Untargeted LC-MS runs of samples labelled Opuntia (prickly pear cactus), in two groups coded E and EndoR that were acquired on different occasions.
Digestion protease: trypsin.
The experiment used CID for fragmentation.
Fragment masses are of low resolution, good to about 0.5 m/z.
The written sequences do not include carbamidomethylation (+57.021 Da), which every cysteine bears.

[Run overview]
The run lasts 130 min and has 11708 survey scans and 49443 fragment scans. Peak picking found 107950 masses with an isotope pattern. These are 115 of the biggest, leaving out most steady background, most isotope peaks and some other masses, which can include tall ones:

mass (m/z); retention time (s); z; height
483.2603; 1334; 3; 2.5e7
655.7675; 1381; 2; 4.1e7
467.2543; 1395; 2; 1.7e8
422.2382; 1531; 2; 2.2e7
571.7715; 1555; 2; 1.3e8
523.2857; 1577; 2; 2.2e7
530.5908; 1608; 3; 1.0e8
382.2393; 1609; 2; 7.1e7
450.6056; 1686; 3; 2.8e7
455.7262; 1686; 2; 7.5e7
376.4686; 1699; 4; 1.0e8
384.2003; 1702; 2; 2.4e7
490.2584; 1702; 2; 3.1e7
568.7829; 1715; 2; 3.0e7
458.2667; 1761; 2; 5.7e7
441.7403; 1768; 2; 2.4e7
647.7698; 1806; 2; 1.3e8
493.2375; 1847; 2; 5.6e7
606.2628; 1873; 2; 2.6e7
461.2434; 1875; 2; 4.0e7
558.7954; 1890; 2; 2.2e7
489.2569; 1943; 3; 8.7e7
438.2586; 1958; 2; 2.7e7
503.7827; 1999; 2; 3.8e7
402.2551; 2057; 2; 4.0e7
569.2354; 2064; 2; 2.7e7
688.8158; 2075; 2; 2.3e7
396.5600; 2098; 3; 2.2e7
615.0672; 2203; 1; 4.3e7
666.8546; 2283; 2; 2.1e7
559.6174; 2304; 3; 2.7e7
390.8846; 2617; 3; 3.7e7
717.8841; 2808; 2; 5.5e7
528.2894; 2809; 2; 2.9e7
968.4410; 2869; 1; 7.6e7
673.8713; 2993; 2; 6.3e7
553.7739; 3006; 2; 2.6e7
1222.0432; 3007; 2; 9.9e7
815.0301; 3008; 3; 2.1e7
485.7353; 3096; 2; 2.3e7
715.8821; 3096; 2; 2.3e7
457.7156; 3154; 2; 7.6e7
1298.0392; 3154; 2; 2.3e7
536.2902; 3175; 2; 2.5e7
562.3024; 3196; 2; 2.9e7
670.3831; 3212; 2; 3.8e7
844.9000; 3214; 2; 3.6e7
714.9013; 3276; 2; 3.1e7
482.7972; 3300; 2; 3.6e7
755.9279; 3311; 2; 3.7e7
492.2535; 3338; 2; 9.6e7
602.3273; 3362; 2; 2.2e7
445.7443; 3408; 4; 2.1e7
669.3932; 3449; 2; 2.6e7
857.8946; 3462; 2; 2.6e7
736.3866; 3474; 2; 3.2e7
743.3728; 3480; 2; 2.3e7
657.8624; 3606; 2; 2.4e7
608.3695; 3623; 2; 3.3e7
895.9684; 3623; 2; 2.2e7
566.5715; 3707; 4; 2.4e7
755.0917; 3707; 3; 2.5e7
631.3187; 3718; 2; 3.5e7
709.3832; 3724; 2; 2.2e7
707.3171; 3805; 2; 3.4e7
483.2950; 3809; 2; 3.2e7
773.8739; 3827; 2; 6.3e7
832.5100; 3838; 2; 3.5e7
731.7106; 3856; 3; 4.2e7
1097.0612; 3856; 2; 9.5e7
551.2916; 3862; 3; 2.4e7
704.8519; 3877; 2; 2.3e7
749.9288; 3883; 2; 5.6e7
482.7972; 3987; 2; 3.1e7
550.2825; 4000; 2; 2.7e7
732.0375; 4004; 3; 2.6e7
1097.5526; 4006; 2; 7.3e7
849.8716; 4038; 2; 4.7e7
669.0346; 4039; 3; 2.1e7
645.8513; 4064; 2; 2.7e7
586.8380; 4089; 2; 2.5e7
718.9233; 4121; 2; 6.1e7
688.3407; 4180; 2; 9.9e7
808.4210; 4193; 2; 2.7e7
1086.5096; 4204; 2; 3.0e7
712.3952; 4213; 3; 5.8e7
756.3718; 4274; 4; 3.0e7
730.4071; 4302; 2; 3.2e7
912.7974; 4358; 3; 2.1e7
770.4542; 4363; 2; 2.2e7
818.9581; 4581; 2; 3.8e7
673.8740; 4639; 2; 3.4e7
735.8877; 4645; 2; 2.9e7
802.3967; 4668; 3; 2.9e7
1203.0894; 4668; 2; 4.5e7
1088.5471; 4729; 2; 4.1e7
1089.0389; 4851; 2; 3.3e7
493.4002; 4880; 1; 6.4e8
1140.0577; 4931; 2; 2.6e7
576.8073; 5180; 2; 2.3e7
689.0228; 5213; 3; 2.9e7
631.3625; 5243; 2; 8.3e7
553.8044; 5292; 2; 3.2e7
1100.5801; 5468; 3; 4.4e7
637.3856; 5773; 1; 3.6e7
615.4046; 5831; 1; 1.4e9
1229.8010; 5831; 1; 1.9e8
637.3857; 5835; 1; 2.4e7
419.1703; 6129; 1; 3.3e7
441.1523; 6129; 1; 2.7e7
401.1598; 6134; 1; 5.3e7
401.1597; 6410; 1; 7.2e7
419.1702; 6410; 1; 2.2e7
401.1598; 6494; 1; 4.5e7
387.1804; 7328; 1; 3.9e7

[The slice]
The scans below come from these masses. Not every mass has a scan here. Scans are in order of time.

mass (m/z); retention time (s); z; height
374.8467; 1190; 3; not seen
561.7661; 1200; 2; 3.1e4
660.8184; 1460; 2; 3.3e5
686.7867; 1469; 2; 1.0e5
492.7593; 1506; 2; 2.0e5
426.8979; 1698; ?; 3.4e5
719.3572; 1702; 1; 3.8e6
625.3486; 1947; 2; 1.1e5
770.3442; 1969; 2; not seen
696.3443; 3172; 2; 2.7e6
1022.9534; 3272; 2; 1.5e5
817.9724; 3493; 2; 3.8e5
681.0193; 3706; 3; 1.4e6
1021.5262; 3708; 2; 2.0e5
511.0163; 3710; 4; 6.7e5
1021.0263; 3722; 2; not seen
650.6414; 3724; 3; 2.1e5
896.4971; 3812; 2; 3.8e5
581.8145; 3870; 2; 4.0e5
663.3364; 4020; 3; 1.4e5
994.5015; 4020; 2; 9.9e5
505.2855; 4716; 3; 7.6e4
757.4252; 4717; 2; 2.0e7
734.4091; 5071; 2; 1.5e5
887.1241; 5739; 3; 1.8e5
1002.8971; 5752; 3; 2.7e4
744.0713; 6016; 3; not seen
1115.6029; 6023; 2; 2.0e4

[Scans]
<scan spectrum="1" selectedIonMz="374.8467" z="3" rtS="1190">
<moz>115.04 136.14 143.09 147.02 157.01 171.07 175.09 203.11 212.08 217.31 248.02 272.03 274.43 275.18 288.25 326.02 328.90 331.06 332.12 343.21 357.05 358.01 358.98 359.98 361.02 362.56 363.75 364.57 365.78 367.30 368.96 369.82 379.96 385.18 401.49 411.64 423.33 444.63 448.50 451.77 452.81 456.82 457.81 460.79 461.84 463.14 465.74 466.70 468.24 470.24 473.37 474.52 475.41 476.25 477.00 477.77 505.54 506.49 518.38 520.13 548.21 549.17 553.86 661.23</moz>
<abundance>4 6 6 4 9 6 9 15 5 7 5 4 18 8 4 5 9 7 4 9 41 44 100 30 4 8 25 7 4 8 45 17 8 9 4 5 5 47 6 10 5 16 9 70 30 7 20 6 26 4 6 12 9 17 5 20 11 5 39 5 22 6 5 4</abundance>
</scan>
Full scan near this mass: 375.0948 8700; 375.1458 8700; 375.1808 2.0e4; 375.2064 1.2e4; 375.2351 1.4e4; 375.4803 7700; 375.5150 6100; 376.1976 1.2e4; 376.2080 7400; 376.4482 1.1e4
Putative peptide: SDCVIYTHK, 0.98
Marked peaks:
  136.14 Imm-Y
  147.02 y1
  175.09 a2
  203.11 b2
  368.96 prec-18(3+)
  385.18 y3
  460.79 y7(2+)
  518.38 y8(2+)
  548.21 y4
  549.17 y4 iso1
  661.23 y5

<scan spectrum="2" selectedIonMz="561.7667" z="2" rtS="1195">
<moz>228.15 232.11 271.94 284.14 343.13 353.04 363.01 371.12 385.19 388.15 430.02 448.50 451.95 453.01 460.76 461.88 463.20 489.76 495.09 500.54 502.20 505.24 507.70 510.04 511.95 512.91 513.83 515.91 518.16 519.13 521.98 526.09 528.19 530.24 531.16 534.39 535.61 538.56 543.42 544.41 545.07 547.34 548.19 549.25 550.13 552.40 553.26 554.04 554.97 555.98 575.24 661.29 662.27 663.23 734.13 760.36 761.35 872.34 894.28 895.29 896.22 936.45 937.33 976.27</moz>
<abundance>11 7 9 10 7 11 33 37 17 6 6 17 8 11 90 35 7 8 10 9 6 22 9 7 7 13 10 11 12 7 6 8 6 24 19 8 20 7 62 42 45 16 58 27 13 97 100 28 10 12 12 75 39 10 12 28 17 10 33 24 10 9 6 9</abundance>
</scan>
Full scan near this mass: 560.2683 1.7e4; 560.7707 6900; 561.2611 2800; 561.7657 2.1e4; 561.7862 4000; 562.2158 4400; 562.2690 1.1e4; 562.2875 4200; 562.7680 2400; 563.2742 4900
The same neutral mass as scan 1, in a different charge state and at about the same time. The peaks in common include that scan's y3, y4, y5, y7(2+) and y8(2+).
Putative peptide: SDCVIYTHK, 0.99
Marked peaks:
  284.14 y2
  363.01 b3
  385.19 y3
  460.76 y7(2+)
  518.16 y8(2+)
  530.24 y4-18
  548.19 y4
  549.25 y4 iso1
  552.40 prec-18(2+)
  575.24 b5
  661.29 y5
  662.27 y5 iso1
  760.36 y6
  761.35 y6 iso1
  976.27 b8

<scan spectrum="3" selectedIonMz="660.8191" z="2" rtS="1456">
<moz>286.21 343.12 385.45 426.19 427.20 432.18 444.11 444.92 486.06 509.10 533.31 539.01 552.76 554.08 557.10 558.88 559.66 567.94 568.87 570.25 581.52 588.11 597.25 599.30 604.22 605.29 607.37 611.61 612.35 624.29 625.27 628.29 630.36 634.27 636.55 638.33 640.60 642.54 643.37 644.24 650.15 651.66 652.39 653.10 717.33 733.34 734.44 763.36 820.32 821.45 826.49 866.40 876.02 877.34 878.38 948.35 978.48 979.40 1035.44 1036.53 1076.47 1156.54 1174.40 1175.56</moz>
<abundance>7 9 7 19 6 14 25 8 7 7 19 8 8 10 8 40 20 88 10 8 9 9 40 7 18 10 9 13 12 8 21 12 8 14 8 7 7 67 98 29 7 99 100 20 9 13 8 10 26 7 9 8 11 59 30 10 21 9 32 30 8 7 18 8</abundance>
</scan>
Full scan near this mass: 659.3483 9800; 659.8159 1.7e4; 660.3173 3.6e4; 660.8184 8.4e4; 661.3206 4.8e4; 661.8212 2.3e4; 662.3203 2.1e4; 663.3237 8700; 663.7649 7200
Putative peptide: ADVGTGSEATDAVK, 0.99
Marked peaks:
  286.21 b3
  343.12 b4
  426.19 b5-18
  427.20 b5-18 iso1
  432.18 y4
  444.11 b5
  444.92 b5 iso1
  533.31 y5
  558.88 y12-18(2+)
  567.94 y12(2+)
  570.25 b7-18
  588.11 b7
  604.22 y6
  625.27 y13(2+)
  651.66 prec-18(2+)
  717.33 b8
  733.34 y7
  734.44 y7 iso1
  820.32 y8
  821.45 y8 iso1
  877.34 y9
  878.38 y9 iso1
  978.48 y10
  979.40 y10 iso1
  1035.44 y11
  1156.54 b13-18
  1174.40 b13
  1175.56 b13 iso1

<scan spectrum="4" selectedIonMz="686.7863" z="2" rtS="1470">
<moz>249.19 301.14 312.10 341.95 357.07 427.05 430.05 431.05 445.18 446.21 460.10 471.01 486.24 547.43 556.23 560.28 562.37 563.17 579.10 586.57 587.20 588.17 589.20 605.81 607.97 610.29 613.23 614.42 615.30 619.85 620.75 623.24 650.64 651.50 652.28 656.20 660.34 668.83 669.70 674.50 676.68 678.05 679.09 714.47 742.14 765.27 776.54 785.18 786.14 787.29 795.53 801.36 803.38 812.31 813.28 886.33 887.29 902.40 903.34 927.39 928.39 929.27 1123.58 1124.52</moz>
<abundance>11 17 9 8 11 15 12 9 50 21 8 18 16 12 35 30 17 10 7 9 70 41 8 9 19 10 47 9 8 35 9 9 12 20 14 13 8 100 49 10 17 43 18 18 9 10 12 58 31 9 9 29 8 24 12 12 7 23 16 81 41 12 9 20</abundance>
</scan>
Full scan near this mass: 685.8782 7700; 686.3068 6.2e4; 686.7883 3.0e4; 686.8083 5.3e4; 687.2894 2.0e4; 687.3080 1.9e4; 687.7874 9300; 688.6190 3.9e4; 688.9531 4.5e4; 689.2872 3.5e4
Putative peptide: no reliable match

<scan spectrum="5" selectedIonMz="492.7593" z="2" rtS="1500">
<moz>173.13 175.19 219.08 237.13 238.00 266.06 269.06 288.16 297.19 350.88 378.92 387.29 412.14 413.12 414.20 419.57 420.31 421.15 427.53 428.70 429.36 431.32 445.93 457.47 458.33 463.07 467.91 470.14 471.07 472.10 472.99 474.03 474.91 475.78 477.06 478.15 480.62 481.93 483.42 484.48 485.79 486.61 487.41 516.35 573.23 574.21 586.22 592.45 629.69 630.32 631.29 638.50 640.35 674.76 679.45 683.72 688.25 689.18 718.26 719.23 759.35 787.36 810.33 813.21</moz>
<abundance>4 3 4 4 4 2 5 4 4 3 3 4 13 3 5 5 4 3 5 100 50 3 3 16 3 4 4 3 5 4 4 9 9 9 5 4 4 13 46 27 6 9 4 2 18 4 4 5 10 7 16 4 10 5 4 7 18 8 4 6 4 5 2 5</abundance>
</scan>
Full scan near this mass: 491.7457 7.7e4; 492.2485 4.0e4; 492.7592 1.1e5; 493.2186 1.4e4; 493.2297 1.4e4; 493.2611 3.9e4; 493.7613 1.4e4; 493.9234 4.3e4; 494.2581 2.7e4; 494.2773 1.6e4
Putative peptide: AGPADGEVIR, 0.99
Marked peaks:
  175.19 y1
  269.06 a4
  288.16 y2
  297.19 b4
  387.29 y3
  412.14 b5
  413.12 b5 iso1
  428.70 y8(2+)
  457.47 y9(2+)
  483.42 prec-18(2+)
  516.35 y4
  573.23 y5
  574.21 y5 iso1
  688.25 y6
  689.18 y6 iso1
  759.35 y7
  810.33 b9

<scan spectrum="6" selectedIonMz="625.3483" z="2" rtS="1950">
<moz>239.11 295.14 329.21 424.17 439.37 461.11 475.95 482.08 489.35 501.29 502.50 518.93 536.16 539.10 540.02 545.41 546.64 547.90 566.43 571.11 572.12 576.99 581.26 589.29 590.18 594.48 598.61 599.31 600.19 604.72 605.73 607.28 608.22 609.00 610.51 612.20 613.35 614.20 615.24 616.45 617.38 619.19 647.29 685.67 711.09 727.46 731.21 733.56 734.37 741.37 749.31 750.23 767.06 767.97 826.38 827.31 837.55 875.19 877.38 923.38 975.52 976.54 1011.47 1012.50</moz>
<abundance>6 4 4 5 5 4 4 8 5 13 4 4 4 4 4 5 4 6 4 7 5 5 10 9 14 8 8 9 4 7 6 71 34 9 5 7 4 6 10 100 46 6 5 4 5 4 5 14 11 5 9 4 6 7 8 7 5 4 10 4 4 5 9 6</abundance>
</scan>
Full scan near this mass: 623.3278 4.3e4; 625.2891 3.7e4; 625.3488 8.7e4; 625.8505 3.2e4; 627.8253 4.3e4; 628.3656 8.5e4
Putative peptide: HTGQPLDIIQK, 0.80; else HTGQPVEIIQK, 0.10
The fragments do not clearly separate these candidates.
Marked peaks for the first candidate:
  239.11 b2
  424.17 b4
  501.29 y4
  599.31 y5-17
  600.19 y5-17 iso1
  731.21 b7-18
  749.31 b7
  750.23 b7 iso1
  826.38 y7
  975.52 b9
  1011.47 y9
  1012.50 y9 iso1

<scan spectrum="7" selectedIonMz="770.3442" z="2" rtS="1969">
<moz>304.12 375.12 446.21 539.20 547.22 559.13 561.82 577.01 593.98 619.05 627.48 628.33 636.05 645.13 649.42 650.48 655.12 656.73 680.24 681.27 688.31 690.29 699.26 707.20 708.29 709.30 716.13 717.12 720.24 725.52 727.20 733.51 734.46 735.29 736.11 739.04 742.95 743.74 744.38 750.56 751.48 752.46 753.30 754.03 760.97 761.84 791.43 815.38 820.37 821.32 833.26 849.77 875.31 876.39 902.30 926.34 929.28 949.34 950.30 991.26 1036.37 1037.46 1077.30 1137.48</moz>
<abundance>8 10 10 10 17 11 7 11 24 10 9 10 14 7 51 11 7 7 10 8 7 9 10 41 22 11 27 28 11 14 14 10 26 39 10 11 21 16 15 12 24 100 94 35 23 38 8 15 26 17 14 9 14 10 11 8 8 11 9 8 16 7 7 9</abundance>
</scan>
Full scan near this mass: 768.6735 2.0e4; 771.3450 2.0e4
Putative peptide: LECTSEICTAAER, 0.99
Marked peaks:
  304.12 y2
  375.12 y3 or a3
  446.21 y4
  547.22 y5
  649.42 y11(2+)
  707.20 y6
  708.29 y6 iso1
  720.24 b6
  815.38 b7-18
  820.37 y7
  821.32 y7 iso1
  833.26 b7
  949.34 y8
  1036.37 y9
  1037.46 y9 iso1
  1077.30 b9-17
  1137.48 y10

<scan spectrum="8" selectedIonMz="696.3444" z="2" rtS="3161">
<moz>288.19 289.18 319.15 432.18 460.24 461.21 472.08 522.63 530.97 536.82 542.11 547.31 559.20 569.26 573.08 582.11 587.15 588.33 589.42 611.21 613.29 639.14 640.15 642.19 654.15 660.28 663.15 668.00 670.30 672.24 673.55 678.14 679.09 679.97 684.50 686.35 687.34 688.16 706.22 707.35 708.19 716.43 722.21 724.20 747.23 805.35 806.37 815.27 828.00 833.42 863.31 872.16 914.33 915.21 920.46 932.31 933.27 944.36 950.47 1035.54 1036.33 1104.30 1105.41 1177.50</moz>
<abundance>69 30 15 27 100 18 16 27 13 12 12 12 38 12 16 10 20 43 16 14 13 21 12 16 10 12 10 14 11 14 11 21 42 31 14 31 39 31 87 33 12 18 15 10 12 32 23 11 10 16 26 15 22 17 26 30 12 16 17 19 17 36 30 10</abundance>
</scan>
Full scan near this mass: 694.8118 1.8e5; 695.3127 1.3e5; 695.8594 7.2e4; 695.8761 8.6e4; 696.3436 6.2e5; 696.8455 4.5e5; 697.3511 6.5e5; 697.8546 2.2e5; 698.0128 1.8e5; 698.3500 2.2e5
Putative peptide: IGGEDDVFVGDIR, 0.99
Marked peaks:
  288.19 y2
  460.24 y4
  461.21 y4 iso1
  472.08 b5
  542.11 y5-17
  559.20 y5
  569.26 b6-18
  587.15 b6
  611.21 y11(2+)
  686.35 b7
  687.34 prec-18(2+)
  706.22 y6
  707.35 y6 iso1
  805.35 y7
  815.27 b8-18
  833.42 b8
  914.33 b9-18
  920.46 y8
  932.31 b9
  933.27 b9 iso1
  1035.54 y9
  1104.30 b11
  1105.41 b11 iso1

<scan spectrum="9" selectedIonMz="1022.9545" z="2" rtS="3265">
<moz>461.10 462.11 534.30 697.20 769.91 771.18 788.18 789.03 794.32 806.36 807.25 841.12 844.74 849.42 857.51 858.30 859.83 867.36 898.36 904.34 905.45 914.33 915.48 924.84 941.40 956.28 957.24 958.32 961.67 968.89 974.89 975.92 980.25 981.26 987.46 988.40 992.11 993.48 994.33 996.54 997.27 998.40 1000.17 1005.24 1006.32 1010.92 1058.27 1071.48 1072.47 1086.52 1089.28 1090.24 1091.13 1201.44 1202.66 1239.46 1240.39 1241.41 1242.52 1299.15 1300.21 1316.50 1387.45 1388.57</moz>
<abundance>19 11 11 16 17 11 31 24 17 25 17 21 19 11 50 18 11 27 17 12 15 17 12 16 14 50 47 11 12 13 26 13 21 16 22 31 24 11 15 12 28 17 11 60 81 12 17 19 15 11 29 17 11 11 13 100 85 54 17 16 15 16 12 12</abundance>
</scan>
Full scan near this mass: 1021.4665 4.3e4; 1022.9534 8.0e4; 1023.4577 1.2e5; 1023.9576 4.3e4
Putative peptide: YSMCTYPADPNQELDLK, 0.90
Marked peaks:
  788.18 b6-18
  806.36 b6
  807.25 b6 iso1
  941.40 y16(2+)
  956.28 y8
  1071.48 y9
  1072.47 y9 iso1
  1089.28 b9
  1090.24 b9 iso1
  1239.46 y11
  1240.39 y11 iso1

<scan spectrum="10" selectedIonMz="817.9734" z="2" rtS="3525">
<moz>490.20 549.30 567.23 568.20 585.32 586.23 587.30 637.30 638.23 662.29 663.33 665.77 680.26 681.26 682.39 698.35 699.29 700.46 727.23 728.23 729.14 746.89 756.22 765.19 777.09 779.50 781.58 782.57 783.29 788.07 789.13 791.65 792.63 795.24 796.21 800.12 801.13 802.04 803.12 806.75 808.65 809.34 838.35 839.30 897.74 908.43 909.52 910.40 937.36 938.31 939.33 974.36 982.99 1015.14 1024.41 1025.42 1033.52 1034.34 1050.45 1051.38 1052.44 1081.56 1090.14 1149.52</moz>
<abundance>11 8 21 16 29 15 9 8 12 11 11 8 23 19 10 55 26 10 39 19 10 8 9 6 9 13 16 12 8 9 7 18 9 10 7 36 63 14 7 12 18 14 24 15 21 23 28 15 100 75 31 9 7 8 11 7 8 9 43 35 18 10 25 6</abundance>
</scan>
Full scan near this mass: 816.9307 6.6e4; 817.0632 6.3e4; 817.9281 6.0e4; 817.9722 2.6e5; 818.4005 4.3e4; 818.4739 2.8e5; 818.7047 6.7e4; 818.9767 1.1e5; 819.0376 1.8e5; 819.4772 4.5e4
Putative peptide: AIVTTVIPLPPQEEK, 0.90
Marked peaks:
  567.23 b6-18
  585.32 b6
  586.23 b6 iso1
  698.35 b7
  699.29 b7 iso1
  727.23 y6
  728.23 y6 iso1
  908.43 b9
  937.36 y8
  938.31 y8 iso1
  1050.45 y9
  1051.38 y9 iso1
  1149.52 y10

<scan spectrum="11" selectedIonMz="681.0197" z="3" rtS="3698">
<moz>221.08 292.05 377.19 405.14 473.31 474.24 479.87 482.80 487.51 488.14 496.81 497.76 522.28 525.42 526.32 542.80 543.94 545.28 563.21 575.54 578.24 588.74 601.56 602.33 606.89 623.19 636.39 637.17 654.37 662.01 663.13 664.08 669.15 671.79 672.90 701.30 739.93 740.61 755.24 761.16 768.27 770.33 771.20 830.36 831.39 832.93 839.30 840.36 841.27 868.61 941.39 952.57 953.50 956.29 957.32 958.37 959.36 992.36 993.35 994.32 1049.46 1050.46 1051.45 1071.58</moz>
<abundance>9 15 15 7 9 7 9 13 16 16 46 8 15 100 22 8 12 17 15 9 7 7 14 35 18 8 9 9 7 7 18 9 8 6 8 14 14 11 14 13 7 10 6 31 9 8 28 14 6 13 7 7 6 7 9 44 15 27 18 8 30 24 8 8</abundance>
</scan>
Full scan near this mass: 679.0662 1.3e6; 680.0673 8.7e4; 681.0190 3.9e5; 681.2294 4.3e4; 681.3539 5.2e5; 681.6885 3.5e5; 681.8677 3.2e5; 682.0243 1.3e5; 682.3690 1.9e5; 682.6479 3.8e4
Putative peptide: KHSEFISYPIYLWTEK, 0.90
Marked peaks:
  377.19 y3
  496.81 b8(2+)
  525.42 y8(2+)
  545.28 b9(2+) or y4-18
  563.21 y4
  606.89 y9(2+)
  739.93 b12(2+)
  832.93 b13(2+)
  839.30 y6
  840.36 y6 iso1
  952.57 y7
  992.36 b8
  993.35 b8 iso1
  1049.46 y8
  1050.46 y8 iso1

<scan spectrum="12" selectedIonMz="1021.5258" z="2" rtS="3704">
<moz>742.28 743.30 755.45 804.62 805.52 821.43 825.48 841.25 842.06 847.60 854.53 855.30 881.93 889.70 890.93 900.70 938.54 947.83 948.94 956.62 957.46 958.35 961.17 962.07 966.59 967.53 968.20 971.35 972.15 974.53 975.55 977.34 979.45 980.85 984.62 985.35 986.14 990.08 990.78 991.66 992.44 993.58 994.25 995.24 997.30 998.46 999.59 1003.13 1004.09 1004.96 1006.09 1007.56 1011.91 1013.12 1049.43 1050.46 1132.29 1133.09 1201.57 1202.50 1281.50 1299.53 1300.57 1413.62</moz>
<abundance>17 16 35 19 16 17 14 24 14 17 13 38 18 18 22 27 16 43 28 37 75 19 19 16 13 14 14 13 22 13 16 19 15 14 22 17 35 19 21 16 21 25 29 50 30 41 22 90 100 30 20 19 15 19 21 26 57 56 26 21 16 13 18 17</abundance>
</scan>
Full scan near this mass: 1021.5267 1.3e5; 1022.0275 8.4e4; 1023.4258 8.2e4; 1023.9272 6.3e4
Putative peptide: unknown

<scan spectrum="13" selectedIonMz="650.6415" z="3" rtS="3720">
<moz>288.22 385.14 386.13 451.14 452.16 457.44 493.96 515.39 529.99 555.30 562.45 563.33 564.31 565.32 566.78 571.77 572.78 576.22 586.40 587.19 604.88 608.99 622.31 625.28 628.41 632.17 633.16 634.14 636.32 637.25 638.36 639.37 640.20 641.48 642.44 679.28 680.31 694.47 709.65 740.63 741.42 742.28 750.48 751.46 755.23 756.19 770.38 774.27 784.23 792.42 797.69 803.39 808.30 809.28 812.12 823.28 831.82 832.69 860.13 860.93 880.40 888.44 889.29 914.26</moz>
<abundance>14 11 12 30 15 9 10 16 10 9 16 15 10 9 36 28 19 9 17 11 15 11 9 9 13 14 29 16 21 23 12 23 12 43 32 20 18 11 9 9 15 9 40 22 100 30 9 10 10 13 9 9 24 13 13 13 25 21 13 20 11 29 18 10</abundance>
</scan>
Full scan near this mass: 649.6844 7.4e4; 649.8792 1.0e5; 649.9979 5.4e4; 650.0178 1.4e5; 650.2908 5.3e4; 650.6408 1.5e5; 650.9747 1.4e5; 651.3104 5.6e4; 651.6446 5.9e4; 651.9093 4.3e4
Putative peptide: HVAETMNMDLEDLYIR, 0.99
Marked peaks:
  288.22 y2
  451.14 y3
  515.39 b9(2+)
  571.77 b10(2+)
  636.32 b11(2+)
  641.48 y10(2+)
  679.28 y5
  750.48 b13(2+)
  755.23 a7
  808.30 y6
  809.28 y6 iso1
  831.82 b14(2+)
  888.44 b15(2+)
  914.26 b8

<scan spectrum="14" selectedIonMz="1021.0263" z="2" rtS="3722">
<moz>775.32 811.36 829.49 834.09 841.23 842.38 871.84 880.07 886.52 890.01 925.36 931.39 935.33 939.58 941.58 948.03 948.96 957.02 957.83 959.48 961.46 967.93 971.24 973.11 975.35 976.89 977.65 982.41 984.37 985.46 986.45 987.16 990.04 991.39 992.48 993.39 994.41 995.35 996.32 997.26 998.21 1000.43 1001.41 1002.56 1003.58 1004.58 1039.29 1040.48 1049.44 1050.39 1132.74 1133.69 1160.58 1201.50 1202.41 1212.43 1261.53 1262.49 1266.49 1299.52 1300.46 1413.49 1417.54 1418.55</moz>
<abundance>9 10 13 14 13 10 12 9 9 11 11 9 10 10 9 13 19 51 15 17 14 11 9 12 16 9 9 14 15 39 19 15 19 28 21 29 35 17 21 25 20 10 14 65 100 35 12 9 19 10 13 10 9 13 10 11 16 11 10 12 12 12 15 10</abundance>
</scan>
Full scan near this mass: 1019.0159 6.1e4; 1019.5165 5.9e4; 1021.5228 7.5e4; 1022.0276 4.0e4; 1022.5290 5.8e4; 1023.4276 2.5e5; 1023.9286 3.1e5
Putative peptide: KHSEFISYPIYLWTEK, 0.90
Marked peaks:
  811.36 b7-18
  829.49 b7
  957.02 y15(2+)
  1049.44 y8
  1050.39 y8 iso1
  1299.52 y10
  1300.46 y10 iso1

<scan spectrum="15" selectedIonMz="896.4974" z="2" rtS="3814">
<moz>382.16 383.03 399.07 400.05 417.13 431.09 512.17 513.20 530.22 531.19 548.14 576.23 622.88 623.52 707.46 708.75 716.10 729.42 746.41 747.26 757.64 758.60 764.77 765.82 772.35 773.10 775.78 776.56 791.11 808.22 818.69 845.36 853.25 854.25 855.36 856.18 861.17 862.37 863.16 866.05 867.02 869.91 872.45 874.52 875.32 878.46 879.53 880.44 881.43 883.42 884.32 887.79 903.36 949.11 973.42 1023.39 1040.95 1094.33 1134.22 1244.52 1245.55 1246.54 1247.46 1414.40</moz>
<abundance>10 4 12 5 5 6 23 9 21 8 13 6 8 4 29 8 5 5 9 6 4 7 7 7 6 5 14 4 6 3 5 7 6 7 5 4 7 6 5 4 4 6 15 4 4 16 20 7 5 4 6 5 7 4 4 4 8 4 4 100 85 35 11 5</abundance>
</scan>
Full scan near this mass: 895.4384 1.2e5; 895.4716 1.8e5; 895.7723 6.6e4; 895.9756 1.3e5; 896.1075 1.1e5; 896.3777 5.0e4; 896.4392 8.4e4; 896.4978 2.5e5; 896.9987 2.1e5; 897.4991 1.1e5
Putative peptide: FTLSVPSSAGVGLTATGVK, 0.90
Marked peaks:
  431.09 b4-18
  530.22 b5-18
  531.19 b5-18 iso1
  548.14 b5
  576.23 y6
  622.88 y14(2+)
  746.41 y8
  772.35 y17(2+)
  845.36 y9
  872.45 b9-18
  884.32 y10-18
  973.42 y11
  1244.52 y14
  1245.55 y14 iso1

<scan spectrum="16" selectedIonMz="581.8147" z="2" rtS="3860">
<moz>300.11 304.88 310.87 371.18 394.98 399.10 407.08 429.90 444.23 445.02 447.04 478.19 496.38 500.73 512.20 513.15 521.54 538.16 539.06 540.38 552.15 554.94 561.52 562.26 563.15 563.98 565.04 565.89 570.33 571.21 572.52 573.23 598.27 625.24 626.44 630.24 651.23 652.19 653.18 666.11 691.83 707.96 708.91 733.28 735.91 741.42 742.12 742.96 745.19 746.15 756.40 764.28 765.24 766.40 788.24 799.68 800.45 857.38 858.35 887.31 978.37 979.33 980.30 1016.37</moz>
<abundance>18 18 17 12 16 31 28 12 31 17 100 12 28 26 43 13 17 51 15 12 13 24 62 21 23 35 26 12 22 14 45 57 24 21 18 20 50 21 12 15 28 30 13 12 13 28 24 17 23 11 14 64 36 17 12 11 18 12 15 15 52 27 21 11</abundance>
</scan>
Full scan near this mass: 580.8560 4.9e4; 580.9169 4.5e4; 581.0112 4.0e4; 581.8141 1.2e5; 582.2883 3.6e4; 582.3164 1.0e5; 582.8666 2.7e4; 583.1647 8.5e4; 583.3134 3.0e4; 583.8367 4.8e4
Putative peptide: IADVLLMMEK, 0.99
Marked peaks:
  300.11 b3
  371.18 a4
  399.10 b4
  407.08 y3
  512.20 b5
  513.15 b5 iso1
  538.16 y4
  539.06 y4 iso1
  572.52 prec-18(2+)
  625.24 b6
  651.23 y5
  652.19 y5 iso1
  756.40 b7
  764.28 y6
  765.24 y6 iso1
  887.31 b8
  978.37 y8
  979.33 y8 iso1
  1016.37 b9

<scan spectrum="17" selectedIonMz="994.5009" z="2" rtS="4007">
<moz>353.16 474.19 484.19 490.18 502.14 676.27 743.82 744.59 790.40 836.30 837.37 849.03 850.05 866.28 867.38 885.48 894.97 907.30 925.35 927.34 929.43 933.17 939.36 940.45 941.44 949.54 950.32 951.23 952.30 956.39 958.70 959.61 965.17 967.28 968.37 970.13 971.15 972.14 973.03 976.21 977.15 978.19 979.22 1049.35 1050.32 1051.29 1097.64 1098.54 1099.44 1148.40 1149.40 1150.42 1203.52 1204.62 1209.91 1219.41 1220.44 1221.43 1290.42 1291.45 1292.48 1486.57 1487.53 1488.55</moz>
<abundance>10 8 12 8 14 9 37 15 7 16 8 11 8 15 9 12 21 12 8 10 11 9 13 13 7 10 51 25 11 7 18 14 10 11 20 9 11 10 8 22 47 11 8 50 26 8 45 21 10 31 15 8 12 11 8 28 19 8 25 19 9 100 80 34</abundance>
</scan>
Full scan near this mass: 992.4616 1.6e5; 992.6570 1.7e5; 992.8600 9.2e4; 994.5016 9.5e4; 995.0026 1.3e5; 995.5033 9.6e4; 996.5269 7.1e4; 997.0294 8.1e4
Putative peptide: MSLGLPVAAVVNCADNTGAK, 0.99
Marked peaks:
  474.19 a5
  484.19 b5-18
  490.18 y5
  502.14 b5
  676.27 y7
  743.82 y15(2+)
  836.30 y8
  837.37 y8 iso1
  885.48 y18(2+)
  933.17 y9-17
  939.36 b10
  950.32 y9
  951.23 y9 iso1
  1049.35 y10
  1050.32 y10 iso1
  1148.40 y11
  1149.40 y11 iso1
  1219.41 y12
  1220.44 y12 iso1
  1290.42 y13
  1291.45 y13 iso1
  1486.57 y15
  1487.53 y15 iso1

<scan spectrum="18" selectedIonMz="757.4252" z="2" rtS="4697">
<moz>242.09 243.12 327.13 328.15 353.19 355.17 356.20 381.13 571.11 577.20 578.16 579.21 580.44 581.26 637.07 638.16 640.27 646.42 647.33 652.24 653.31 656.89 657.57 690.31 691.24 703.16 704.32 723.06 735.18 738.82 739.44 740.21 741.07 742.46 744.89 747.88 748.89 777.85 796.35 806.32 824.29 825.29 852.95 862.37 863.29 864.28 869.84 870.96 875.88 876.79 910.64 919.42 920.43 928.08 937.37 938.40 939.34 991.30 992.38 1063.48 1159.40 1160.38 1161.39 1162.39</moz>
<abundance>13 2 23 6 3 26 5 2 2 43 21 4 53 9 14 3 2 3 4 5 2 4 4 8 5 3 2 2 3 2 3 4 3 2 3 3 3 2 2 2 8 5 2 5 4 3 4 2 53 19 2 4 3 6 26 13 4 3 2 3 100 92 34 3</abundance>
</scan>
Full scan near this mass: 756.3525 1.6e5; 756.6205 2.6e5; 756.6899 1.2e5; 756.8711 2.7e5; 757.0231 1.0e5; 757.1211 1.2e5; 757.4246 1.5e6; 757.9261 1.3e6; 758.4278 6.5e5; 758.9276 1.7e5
Putative peptide: AGLIPAETALPWFK, 0.90
Marked peaks:
  242.09 b3
  327.13 a4
  355.17 b4
  356.20 b4 iso1
  577.20 y4
  578.16 y4 iso1
  580.44 y10(2+)
  637.07 y11(2+)
  652.24 b7
  653.31 b7 iso1
  690.31 y5
  691.24 y5 iso1
  796.35 a9
  806.32 b9-18
  824.29 b9
  825.29 b9 iso1
  862.37 y7
  919.42 b10-18
  937.37 b10
  938.40 b10 iso1
  1159.40 y10
  1160.38 y10 iso1

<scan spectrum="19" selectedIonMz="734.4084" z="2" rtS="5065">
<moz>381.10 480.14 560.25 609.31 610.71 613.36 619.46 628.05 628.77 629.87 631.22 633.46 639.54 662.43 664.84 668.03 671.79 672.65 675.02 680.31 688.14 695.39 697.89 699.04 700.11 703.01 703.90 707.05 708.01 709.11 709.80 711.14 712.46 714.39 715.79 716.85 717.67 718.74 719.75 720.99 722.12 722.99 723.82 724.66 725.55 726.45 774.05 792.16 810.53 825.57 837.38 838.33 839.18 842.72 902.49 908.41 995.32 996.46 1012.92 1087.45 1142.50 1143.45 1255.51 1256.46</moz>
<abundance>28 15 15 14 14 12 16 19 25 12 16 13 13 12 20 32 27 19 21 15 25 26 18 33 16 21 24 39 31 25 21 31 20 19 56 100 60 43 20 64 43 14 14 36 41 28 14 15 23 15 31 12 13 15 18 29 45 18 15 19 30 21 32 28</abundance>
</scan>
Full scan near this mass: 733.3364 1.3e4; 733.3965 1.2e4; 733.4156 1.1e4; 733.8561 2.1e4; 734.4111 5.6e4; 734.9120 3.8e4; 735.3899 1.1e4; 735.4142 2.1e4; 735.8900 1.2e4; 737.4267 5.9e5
Putative peptide: LVIFSAIDEVFSK, 0.99
Marked peaks:
  381.10 y3
  480.14 y4
  560.25 b5
  609.31 y5
  613.36 b6-18
  631.22 b6
  725.55 prec-18(2+)
  837.38 y7
  838.33 y7 iso1
  908.41 y8
  995.32 y9
  996.46 y9 iso1
  1087.45 b10
  1142.50 y10
  1143.45 y10 iso1
  1255.51 y11
  1256.46 y11 iso1

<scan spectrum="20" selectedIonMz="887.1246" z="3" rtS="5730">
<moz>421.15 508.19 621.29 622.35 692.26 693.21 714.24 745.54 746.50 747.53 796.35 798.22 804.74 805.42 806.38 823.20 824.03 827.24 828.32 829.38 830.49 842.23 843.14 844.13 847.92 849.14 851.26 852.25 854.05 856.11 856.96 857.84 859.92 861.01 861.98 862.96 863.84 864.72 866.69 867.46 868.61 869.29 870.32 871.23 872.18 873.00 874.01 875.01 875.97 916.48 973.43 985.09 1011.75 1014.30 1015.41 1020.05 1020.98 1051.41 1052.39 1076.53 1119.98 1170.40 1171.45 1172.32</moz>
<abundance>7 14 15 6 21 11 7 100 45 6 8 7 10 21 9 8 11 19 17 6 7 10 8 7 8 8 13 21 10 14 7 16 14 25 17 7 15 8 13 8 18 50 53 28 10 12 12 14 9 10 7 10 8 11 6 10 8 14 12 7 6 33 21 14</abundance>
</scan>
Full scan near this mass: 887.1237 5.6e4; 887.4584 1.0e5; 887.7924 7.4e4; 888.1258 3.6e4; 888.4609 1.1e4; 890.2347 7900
Putative peptide: DKEDILNWGVPNNIDMIALSFVR, 0.99
Marked peaks:
  421.15 y3
  508.19 y4
  621.29 y5
  622.35 y5 iso1
  692.26 y6
  693.21 y6 iso1
  714.24 b6
  745.54 y13(2+)
  804.74 b14(2+)
  805.42 y7
  806.38 y7 iso1
  916.48 y16(2+)
  973.43 y17(2+)
  1020.05 b18(2+)
  1051.41 y9
  1052.39 y9 iso1
  1076.53 b19(2+)
  1119.98 b20(2+)
  1170.40 b10
  1171.45 b10 iso1

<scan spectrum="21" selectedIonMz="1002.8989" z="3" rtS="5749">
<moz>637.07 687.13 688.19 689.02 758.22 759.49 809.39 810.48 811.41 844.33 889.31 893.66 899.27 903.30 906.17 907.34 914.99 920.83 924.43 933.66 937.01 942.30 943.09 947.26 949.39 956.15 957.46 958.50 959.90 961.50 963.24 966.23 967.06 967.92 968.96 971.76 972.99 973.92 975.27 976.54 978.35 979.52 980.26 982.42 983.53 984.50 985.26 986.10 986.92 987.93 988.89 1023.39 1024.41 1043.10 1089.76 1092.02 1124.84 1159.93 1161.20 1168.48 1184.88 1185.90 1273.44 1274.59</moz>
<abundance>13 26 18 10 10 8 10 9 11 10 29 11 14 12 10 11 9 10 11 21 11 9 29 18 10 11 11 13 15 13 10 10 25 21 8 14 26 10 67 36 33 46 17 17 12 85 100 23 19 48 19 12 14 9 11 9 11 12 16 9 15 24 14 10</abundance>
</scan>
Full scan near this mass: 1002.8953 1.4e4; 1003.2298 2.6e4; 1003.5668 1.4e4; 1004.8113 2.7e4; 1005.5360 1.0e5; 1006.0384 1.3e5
Putative peptide: LAIALGGNTIVPVASELLPAYLAAPEWQK at M+1, 0.45; else another sequence or form, 0.55
Marked peaks:
  758.22 y6
  811.41 b9 or y7-18
  924.43 b10 or y8-18
  1124.84 b23(2+)
  1273.44 b26(2+) or y11

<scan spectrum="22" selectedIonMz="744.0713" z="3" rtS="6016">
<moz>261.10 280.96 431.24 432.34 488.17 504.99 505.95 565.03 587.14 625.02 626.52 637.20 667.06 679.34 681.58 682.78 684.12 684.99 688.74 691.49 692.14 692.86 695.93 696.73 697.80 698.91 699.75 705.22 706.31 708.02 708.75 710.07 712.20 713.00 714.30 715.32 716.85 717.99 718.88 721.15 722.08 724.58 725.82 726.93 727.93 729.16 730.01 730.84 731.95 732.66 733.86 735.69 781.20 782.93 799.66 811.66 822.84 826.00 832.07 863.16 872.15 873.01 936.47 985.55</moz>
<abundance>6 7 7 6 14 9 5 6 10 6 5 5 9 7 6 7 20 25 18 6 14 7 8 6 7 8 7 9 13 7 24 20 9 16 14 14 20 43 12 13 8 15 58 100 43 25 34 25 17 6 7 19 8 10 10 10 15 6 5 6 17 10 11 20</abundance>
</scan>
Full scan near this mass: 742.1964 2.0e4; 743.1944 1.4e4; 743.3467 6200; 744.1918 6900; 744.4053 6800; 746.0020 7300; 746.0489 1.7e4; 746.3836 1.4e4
Putative peptide: QLDYAPATISVLEEIVGAVGGK, 0.60; else another sequence or form, 0.40
Marked peaks:
  261.10 y3
  431.24 y5
  488.17 y6
  822.84 b15(2+)
  863.16 b16-18(2+)
  872.15 b16(2+)
  936.47 b18(2+)
  985.55 b19(2+)

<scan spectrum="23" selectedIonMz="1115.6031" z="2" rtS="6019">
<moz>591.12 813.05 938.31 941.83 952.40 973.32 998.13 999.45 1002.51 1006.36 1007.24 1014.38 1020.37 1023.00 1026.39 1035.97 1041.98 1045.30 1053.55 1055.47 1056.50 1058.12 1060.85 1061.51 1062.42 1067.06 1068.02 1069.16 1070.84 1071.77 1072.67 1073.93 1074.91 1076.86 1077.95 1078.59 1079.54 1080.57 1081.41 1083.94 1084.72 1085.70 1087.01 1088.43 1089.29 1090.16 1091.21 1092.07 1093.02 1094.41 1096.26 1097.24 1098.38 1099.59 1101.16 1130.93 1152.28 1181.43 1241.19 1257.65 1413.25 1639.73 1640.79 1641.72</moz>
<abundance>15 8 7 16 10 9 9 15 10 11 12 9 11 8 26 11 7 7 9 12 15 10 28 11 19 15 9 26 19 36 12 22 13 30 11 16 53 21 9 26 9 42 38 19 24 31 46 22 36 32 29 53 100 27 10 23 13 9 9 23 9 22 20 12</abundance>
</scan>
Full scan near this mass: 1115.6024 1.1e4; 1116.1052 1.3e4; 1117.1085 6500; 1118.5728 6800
Putative peptide: QLDYAPATISVLEEIVGAVGGK, 0.45; else FGQVNPVGVGNTSKRVVGTDAK, 0.10; else another sequence or form, 0.45
The fragments do not clearly separate these candidates.
Marked peaks for the first candidate:
  591.12 b5
  973.32 b9
  1053.55 y11-18
  1071.77 y11
  1072.67 y11 iso1
  1257.65 y13
  1639.73 y17
  1640.79 y17 iso1

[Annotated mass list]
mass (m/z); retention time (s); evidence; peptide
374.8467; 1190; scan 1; SDCVIYTHK
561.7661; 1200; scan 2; SDCVIYTHK
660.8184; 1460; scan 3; ADVGTGSEATDAVK
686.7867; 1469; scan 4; unknown
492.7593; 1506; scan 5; AGPADGEVIR
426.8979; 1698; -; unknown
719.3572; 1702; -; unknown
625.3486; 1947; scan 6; HTGQPLDIIQK (uncertain)
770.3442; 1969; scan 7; LECTSEICTAAER
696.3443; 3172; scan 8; IGGEDDVFVGDIR
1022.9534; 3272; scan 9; YSMCTYPADPNQELDLK
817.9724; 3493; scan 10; AIVTTVIPLPPQEEK
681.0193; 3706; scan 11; KHSEFISYPIYLWTEK
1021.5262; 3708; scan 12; unknown
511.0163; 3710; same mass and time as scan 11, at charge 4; KHSEFISYPIYLWTEK
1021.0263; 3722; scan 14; KHSEFISYPIYLWTEK
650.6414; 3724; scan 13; HVAETMNMDLEDLYIR
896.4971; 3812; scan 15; FTLSVPSSAGVGLTATGVK
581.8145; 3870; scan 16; IADVLLMMEK
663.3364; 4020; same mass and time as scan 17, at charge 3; MSLGLPVAAVVNCADNTGAK
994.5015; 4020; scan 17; MSLGLPVAAVVNCADNTGAK
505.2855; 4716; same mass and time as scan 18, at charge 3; AGLIPAETALPWFK
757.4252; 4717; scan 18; AGLIPAETALPWFK
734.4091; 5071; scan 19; LVIFSAIDEVFSK
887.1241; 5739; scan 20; DKEDILNWGVPNNIDMIALSFVR
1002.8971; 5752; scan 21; LAIALGGNTIVPVASELLPAYLAAPEWQK at M+1 (only a guess)
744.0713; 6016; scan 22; QLDYAPATISVLEEIVGAVGGK (uncertain)
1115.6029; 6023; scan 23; QLDYAPATISVLEEIVGAVGGK (only a guess)